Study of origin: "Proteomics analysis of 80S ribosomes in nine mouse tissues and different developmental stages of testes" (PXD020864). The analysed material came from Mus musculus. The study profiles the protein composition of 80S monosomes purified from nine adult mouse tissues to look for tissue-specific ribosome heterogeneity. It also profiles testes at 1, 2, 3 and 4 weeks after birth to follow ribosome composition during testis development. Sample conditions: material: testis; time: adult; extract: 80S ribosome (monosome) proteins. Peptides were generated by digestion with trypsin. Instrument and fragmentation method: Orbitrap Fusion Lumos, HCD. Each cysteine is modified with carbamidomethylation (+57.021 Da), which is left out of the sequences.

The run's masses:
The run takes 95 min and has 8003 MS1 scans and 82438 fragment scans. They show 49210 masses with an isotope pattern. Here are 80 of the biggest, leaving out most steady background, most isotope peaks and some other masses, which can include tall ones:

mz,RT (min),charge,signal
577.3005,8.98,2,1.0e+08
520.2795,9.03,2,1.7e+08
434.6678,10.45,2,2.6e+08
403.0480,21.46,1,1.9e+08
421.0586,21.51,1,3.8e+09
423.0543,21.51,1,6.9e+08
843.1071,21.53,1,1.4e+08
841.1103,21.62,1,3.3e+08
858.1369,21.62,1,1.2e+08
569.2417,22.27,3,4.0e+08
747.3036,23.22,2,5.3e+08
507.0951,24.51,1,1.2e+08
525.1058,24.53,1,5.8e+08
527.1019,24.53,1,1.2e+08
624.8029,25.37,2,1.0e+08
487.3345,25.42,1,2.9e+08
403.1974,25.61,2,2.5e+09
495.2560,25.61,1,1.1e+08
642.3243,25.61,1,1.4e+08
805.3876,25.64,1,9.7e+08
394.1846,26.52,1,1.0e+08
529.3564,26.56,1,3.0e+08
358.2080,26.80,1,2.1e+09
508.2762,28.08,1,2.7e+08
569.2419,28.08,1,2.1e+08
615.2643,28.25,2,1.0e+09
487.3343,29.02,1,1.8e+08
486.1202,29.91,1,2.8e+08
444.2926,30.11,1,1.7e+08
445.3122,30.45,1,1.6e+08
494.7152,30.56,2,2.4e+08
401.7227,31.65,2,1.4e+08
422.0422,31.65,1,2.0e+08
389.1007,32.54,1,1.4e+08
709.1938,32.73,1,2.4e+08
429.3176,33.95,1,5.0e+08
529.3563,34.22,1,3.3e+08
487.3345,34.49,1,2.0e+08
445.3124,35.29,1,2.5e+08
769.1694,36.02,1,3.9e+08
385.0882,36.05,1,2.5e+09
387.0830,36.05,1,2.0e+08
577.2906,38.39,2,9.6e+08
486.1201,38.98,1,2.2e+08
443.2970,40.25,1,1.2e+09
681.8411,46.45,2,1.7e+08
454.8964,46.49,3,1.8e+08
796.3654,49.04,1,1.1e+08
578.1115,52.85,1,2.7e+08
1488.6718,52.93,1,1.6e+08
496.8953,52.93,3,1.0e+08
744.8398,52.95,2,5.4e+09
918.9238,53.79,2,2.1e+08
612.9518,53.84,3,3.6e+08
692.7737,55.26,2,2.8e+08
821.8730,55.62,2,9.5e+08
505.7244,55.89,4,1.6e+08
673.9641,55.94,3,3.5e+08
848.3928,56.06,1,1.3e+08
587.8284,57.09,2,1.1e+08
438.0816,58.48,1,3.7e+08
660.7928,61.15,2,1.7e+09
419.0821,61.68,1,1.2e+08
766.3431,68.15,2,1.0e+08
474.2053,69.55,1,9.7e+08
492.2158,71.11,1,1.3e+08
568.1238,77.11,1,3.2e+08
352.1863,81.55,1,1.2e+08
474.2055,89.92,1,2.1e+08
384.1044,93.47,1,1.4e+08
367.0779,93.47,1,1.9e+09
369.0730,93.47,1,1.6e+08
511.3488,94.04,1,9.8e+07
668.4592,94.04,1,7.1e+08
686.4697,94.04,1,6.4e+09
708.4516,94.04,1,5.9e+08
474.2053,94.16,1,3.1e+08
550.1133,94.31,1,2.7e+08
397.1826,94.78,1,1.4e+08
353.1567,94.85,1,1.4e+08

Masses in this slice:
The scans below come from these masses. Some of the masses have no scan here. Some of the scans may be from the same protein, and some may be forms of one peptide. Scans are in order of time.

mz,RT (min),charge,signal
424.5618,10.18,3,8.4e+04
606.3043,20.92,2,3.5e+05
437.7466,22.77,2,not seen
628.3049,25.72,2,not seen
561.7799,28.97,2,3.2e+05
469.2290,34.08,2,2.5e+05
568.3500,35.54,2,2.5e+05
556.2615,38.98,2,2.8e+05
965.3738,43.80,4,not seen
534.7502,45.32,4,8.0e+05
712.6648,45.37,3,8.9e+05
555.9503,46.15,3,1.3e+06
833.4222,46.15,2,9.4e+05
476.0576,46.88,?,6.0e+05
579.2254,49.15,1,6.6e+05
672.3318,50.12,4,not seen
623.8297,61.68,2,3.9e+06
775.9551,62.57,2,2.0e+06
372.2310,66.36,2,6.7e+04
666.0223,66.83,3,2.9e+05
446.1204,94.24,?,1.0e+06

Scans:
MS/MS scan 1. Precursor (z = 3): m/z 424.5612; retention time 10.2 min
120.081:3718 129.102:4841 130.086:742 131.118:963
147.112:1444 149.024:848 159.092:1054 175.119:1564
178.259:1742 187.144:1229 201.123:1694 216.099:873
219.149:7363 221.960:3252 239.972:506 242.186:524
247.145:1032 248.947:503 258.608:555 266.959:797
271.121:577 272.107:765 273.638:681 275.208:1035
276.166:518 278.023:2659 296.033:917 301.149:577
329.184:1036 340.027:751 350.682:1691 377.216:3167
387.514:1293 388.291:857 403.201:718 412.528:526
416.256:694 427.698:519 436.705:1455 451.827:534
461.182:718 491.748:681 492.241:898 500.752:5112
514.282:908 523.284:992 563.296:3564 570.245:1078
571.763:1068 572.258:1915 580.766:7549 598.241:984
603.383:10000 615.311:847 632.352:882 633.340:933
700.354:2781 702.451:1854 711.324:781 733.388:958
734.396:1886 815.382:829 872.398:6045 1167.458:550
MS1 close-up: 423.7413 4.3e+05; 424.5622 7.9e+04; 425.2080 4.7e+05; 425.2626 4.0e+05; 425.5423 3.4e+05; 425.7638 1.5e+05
Top candidate: unidentified
Some peaks fit a peptide that may have been co-isolated: ICKGDHWTTR/3 at m/z 425.21, with y1 175.119, y2 276.166, y3 377.216, y4 563.296, y5 700.354, b6 711.324, y6 815.382, y7 872.398

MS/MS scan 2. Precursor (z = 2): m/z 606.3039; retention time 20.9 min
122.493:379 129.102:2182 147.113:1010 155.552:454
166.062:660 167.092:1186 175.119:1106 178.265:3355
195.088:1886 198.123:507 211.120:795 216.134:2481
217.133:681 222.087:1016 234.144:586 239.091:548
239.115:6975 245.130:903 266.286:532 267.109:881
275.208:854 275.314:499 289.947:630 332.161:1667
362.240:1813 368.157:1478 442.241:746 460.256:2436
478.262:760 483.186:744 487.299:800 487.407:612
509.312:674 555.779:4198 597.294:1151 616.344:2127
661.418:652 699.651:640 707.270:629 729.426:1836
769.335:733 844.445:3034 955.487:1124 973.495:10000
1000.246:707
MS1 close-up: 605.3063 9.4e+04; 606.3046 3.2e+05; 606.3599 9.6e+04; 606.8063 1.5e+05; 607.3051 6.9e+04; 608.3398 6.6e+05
Top candidate: THEDIEAQIR [near certain, 99%]
Assigned peaks:
m/z 175.119: y1
m/z 211.120: a2
m/z 239.115: b2
m/z 267.109: int(HE)
m/z 368.157: b3
m/z 483.186: b4
m/z 487.299: y4
m/z 555.779: y9²⁺
m/z 597.294: parent-H2O²⁺
m/z 616.344: y5
m/z 729.426: y6
m/z 844.445: y7
m/z 955.487: y8-H2O
m/z 973.495: y8

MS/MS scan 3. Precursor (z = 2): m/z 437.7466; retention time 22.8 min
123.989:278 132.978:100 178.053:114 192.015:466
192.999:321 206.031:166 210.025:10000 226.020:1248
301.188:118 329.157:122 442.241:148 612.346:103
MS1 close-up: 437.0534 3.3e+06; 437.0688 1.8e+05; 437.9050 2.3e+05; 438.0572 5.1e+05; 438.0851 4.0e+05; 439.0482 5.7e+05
Top candidate: VAVEELSK [toss-up, 60%]
Assigned peaks: none

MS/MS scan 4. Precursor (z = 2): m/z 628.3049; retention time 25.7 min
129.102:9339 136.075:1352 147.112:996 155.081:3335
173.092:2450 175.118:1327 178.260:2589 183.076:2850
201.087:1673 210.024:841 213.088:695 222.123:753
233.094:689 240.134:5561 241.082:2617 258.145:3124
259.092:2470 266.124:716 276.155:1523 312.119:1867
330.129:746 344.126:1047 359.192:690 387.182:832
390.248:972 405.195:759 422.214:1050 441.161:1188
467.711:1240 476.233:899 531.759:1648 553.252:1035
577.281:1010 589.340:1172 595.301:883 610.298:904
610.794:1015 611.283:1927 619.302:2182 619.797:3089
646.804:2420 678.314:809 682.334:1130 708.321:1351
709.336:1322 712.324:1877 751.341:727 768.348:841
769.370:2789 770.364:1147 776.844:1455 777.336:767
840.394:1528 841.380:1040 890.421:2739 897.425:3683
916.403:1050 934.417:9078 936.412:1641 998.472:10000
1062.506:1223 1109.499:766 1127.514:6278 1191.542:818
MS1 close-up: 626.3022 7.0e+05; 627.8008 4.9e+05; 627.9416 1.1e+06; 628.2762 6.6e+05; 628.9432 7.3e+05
Top candidate: KETGASSFLCR [near certain, 99%]
Assigned peaks:
m/z 175.118: y1
m/z 240.134: b2-H2O
m/z 258.145: b2
m/z 359.192: b3
m/z 595.301: y4
m/z 619.302: parent-H2O²⁺
m/z 619.797: parent-NH3²⁺
m/z 682.334: y5
m/z 769.370: y6
m/z 897.425: y8
m/z 998.472: y9
m/z 1109.499: y10-H2O
m/z 1127.514: y10
Probable co-eluting peptide: EAEEMTEKPEMTAEEK/3 at m/z 627.94, with y1 147.112, b2 201.087, y2 276.155, b3 330.129, y3 405.195, y4 476.233, y5 577.281, y6 708.321, y8 934.417, y9 1062.506

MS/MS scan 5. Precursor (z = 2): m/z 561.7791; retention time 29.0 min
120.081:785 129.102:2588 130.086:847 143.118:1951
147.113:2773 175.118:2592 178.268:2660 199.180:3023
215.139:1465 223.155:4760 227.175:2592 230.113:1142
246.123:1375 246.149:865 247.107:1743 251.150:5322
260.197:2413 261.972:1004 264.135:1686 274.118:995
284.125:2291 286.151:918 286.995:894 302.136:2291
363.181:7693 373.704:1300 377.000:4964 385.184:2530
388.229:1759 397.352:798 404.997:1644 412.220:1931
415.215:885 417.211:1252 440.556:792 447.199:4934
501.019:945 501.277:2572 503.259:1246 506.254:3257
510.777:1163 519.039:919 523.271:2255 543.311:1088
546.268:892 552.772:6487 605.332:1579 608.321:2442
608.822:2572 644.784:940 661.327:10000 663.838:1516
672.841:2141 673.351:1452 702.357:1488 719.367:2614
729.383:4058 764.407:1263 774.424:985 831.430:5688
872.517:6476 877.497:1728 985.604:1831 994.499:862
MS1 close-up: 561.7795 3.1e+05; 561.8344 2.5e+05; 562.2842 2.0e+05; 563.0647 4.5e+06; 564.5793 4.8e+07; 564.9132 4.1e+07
Top candidate: QYGITGDNVR [near certain, 99%]
Assigned peaks:
m/z 175.118: y1
m/z 264.135: a2
m/z 274.118: b2-H2O
m/z 388.229: y3
m/z 503.259: y4
m/z 552.772: parent-H2O²⁺
m/z 661.327: y6
m/z 774.424: y7
m/z 831.430: y8
m/z 994.499: y9

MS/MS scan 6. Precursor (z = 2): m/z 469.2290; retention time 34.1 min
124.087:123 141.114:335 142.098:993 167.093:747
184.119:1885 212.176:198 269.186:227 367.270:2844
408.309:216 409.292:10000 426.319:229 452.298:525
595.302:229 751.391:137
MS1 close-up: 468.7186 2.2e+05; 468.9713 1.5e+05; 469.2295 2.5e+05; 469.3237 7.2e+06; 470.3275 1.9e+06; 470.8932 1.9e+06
Top candidate: GEGVFMAAR [very likely, 90%]
Assigned peaks:
m/z 595.302: y5
m/z 751.391: y7

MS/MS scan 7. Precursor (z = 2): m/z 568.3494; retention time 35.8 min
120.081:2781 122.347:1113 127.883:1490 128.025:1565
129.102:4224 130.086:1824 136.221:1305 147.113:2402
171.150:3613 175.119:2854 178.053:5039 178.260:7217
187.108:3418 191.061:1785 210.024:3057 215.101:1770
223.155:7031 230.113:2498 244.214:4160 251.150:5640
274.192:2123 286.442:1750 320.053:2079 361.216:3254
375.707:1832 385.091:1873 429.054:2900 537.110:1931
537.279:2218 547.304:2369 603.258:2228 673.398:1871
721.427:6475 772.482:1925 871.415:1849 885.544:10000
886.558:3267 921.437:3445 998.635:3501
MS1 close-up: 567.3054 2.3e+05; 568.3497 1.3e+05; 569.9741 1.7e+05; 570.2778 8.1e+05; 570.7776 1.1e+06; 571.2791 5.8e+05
Top candidate: HILVSQGLIR [very likely, 85%]
Assigned peaks:
m/z 175.119: y1
m/z 223.155: a2
m/z 251.150: b2
m/z 673.398: y6
m/z 885.544: y8
m/z 998.635: y9

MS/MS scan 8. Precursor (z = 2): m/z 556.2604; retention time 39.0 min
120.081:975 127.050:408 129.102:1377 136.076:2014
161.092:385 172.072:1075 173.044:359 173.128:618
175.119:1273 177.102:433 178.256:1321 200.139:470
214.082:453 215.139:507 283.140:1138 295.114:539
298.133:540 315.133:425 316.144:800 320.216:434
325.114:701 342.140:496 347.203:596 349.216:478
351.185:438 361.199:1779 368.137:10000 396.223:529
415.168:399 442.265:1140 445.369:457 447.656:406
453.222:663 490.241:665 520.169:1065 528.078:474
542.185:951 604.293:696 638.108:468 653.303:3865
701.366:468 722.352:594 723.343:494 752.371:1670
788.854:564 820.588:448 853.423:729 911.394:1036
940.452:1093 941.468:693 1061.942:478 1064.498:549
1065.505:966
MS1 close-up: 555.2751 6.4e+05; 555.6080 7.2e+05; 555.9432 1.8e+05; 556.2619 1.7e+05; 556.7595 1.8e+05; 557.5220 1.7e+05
Top candidate: GNSTVYEWR [near certain, 99%]
Assigned peaks:
m/z 136.076: immonium Y
m/z 172.072: b2
m/z 175.119: y1
m/z 342.140: b4-H2O
m/z 361.199: y2
m/z 490.241: y3
m/z 653.303: y4
m/z 752.371: y5
m/z 853.423: y6
m/z 940.452: y7

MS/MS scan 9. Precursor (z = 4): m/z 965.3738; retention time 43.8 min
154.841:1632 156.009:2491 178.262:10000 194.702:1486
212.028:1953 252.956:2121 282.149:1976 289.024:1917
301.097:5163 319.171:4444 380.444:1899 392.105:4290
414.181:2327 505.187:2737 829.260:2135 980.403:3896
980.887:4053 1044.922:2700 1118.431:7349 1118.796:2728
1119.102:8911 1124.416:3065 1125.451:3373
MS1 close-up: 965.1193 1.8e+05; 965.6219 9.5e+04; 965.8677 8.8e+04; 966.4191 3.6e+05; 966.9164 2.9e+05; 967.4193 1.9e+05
Top candidate: ACCLPGTYGPDCQECQGGSERPCSGNGYCSGDGSR with an M+2 precursor [toss-up, 40%] or ACCLPGTYGPDCQECQGGSERPCSGN[+0.9840]GYCSGDGSR with an M+1 precursor [long shot, 20%]
Assigned peaks for the leading candidate:
m/z 319.171: y3
m/z 392.105: b3
m/z 505.187: b4

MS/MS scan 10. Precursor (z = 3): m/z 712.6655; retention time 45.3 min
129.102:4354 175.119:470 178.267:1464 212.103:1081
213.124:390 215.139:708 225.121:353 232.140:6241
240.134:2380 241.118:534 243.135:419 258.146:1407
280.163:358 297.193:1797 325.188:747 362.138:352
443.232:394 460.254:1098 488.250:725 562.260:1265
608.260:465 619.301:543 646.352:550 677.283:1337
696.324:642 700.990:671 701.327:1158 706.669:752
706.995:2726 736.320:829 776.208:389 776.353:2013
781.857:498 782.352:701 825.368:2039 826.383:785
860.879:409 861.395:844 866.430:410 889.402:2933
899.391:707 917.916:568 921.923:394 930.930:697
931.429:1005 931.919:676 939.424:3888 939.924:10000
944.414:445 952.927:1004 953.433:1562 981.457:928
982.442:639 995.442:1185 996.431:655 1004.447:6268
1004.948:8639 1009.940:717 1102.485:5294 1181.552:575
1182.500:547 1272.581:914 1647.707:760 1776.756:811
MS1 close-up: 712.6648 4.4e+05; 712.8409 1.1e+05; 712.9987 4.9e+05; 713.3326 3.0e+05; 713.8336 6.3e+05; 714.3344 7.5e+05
Top candidate: KETGASSFLCRYPEYDGR [near certain, 99%]
Assigned peaks:
m/z 175.119: y1
m/z 232.140: y2
m/z 240.134: b2-H2O
m/z 241.118: b2-NH3
m/z 258.146: b2
m/z 608.260: y9²⁺
m/z 619.301: b11²⁺
m/z 706.669: parent-H2O³⁺
m/z 706.995: parent-NH3³⁺
m/z 736.320: y6
m/z 781.857: y12²⁺
m/z 782.352: y12²⁺ 13C
m/z 825.368: y13²⁺
m/z 860.879: y14²⁺
m/z 889.402: y15²⁺
m/z 899.391: y7
m/z 930.930: y16-H2O²⁺
m/z 931.429: y16-H2O²⁺ 13C
m/z 939.924: y16²⁺
m/z 944.414: b16-NH3²⁺
m/z 952.927: b16²⁺
m/z 953.433: b16²⁺ 13C
m/z 995.442: y17-H2O²⁺
m/z 1004.447: y17²⁺
m/z 1004.948: y17²⁺ 13C

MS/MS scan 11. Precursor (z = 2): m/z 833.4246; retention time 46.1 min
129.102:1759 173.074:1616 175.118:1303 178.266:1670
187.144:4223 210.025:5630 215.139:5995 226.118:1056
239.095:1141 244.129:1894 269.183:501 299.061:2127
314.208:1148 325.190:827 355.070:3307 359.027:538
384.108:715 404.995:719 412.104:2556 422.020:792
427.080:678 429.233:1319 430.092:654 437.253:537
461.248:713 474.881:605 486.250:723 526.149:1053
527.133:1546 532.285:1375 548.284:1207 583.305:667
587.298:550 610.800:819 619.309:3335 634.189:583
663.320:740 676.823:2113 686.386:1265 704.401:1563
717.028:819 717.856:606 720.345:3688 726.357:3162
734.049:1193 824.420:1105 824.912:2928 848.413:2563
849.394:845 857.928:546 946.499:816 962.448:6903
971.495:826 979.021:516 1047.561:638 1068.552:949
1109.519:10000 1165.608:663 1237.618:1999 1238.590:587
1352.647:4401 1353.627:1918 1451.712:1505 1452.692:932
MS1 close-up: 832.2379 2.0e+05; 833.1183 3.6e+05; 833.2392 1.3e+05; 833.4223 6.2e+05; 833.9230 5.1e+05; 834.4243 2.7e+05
Top candidate: TLVDKFNQGMANTAR [near certain, 99%]
Assigned peaks:
m/z 175.118: y1
m/z 187.144: a2
m/z 215.139: b2
m/z 244.129: int(DK)
m/z 314.208: b3
m/z 429.233: b4
m/z 461.248: y4
m/z 532.285: y5
m/z 610.800: y11-NH3²⁺
m/z 619.309: y11²⁺
m/z 663.320: y6
m/z 676.823: y12²⁺
m/z 686.386: b6-H2O
m/z 704.401: b6
m/z 720.345: y7
m/z 726.357: y13²⁺
m/z 824.420: parent-H2O²⁺
m/z 824.912: parent-NH3²⁺
m/z 848.413: y8
m/z 946.499: b8
m/z 962.448: y9
m/z 1109.519: y10
m/z 1237.618: y11
m/z 1352.647: y12
m/z 1451.712: y13

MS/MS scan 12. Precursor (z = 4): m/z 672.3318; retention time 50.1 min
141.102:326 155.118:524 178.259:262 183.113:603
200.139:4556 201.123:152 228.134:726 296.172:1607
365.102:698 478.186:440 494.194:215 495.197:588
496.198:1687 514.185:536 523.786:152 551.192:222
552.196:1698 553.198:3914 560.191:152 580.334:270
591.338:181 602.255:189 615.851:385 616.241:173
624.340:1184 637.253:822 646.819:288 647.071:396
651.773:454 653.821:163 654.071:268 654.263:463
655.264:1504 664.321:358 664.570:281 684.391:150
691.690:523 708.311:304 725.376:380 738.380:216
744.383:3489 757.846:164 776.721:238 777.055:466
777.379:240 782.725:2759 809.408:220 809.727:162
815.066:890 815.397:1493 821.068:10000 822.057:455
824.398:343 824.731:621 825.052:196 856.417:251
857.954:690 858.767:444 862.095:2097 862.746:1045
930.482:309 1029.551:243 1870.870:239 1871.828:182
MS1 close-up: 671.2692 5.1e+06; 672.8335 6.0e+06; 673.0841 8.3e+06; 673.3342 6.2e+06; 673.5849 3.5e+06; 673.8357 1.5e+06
Top candidate: no confident match

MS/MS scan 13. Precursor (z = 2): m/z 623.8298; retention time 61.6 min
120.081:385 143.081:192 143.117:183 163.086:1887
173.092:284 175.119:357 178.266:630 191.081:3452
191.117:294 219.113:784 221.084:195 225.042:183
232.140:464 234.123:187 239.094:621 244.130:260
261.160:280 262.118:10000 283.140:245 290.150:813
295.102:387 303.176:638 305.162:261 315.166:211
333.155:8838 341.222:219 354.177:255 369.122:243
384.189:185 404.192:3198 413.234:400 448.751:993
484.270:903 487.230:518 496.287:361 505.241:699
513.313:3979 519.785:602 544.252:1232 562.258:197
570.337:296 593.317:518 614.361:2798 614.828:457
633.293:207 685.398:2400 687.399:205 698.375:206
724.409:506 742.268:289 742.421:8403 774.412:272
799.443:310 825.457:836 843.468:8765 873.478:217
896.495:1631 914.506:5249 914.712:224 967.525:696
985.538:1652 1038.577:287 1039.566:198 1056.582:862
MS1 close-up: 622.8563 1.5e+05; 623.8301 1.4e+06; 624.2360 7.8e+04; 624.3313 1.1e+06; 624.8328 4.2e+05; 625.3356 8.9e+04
Top candidate: [+43.0058]-FAAATGATPIAGR [very likely, 90%]
Assigned peaks:
m/z 120.081: immonium F
m/z 143.081: int(AA)
m/z 163.086: a1
m/z 173.092: int(AT)
m/z 175.119: y1
m/z 191.081: b1
m/z 232.140: y2
m/z 234.123: a2
m/z 244.130: int(AAT)
m/z 262.118: b2
m/z 303.176: y3
m/z 305.162: a3
m/z 315.166: int(AAAT)
m/z 333.155: b3
m/z 404.192: b4
m/z 413.234: y9-H2O²⁺
m/z 448.751: y10-H2O²⁺
m/z 484.270: y11-H2O²⁺
m/z 487.230: b5-H2O
m/z 496.287: y5-NH3
m/z 505.241: b5
m/z 513.313: y5
m/z 519.785: y12-H2O²⁺
m/z 544.252: b6-H2O
m/z 562.258: b6
m/z 614.361: y6
m/z 614.828: parent-H2O²⁺
m/z 633.293: b7
m/z 685.398: y7
m/z 724.409: y8-H2O
m/z 742.421: y8
m/z 825.457: y9-H2O
m/z 843.468: y9
m/z 896.495: y10-H2O
m/z 914.506: y10
m/z 967.525: y11-H2O
m/z 985.538: y11
m/z 1038.577: y12-H2O
m/z 1056.582: y12

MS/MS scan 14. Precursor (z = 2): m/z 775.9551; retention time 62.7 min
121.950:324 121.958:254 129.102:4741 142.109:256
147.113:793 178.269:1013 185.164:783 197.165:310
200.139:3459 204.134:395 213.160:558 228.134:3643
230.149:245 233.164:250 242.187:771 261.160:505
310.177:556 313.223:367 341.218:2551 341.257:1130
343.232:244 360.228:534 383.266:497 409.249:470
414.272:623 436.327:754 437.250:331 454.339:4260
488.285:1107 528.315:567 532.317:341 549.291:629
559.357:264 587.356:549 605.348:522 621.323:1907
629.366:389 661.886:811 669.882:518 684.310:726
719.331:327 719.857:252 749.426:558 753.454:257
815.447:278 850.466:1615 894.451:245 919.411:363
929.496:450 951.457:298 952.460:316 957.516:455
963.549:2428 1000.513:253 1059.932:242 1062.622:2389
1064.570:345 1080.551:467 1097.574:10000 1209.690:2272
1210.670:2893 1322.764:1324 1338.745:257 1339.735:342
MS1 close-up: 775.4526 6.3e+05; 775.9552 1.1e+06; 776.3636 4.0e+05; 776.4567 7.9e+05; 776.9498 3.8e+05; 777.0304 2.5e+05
Top candidate: VLKIPANWTNPLGK [near certain, 99%]
Assigned peaks:
m/z 129.102: y1-H2O
m/z 147.113: y1
m/z 185.164: a2
m/z 204.134: y2
m/z 213.160: b2
m/z 341.257: b3
m/z 360.228: b7-NH3²⁺
m/z 414.272: y4
m/z 436.327: b4-H2O
m/z 454.339: b4
m/z 528.315: y5
m/z 549.291: y10²⁺
m/z 629.366: y6
m/z 669.882: y12²⁺
m/z 684.310: int(PANWTN)
m/z 815.447: y7
m/z 929.496: y8
m/z 1000.513: y9
m/z 1080.551: y10-NH3
m/z 1097.574: y10
m/z 1210.670: y11
m/z 1338.745: y12
Probable co-eluting peptide: NILFVITKPDVYK/2 at m/z 775.45, with b2 228.134, y2 310.177, b3 341.218, b4 488.285, b5 587.356, y5 621.323, y7 850.466, y8 963.549, y9 1062.622, y10 1209.690

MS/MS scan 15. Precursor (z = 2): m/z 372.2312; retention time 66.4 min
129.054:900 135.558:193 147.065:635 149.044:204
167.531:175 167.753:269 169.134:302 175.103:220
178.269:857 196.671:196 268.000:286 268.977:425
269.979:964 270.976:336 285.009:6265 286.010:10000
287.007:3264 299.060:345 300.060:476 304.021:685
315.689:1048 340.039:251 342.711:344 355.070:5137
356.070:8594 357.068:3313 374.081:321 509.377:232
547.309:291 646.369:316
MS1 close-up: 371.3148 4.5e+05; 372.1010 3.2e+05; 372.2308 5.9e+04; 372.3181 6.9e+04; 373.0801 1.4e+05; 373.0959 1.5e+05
Top candidate: unknown

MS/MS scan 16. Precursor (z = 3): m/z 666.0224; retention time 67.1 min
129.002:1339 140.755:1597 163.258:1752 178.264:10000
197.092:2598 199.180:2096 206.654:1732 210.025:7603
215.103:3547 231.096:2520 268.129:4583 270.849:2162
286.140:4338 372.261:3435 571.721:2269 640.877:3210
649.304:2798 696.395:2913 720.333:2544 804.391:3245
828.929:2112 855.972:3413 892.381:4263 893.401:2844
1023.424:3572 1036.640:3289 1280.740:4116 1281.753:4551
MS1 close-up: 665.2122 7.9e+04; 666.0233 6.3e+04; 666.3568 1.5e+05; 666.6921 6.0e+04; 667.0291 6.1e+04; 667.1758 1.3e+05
Top candidate: [+42.0106]-ATAATEEPFPFHGLLPKK [very likely, 90%]
Assigned peaks:
m/z 197.092: b2-H2O
m/z 215.103: b2
m/z 268.129: b3-H2O
m/z 286.140: b3
m/z 372.261: y3
m/z 640.877: y11²⁺
m/z 696.395: y12-H2O²⁺
m/z 855.972: y15²⁺
m/z 1036.640: y9
m/z 1280.740: y11
m/z 1281.753: y11 13C

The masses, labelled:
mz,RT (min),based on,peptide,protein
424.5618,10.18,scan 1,unknown,-
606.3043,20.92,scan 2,THEDIEAQIR,Sf3b1
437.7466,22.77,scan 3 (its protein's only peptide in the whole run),VAVEELSK (uncertain),"Nqo2, if the peptide is right (rests on one peptide)"
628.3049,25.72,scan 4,KETGASSFLCR,Tpp2
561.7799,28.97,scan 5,QYGITGDNVR,Cdk5rap3
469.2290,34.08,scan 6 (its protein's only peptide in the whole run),GEGVFMAAR,Dynlt2b (rests on one peptide)
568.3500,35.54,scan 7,HILVSQGLIR,-
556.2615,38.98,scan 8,GNSTVYEWR,Cdk5rap3
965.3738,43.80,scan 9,ACCLPGTYGPDCQECQGGSERPCSGNGYCSGDGSR with an M+2 precursor (only a guess),"Creld2, if the peptide is right"
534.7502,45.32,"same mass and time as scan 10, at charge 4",KETGASSFLCRYPEYDGR,Tpp2
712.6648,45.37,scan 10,KETGASSFLCRYPEYDGR,Tpp2
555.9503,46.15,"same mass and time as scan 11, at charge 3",TLVDKFNQGMANTAR,Creld2
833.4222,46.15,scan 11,TLVDKFNQGMANTAR,Creld2
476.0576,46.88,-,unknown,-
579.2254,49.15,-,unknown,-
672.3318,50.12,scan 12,unknown,-
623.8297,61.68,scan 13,[+43.0058]-FAAATGATPIAGR,Rpsa
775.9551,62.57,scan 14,VLKIPANWTNPLGK,Tpp2
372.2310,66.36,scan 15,unknown,-
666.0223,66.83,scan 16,[+42.0106]-ATAATEEPFPFHGLLPKK,Tpp2
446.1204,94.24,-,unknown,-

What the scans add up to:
- Scans 4, 10, 14 and 16: 4 peptides of Tripeptidyl-peptidase 2 (Tpp2, Q64514). These scans cover residues 2-36 and 96-109 of its 1262 residues.
- Scans 5 and 8: 2 peptides of CDK5 regulatory subunit-associated protein 3 (Cdk5rap3, Q99LM2). These scans cover residues 167-176 and 233-241 of its 503 residues.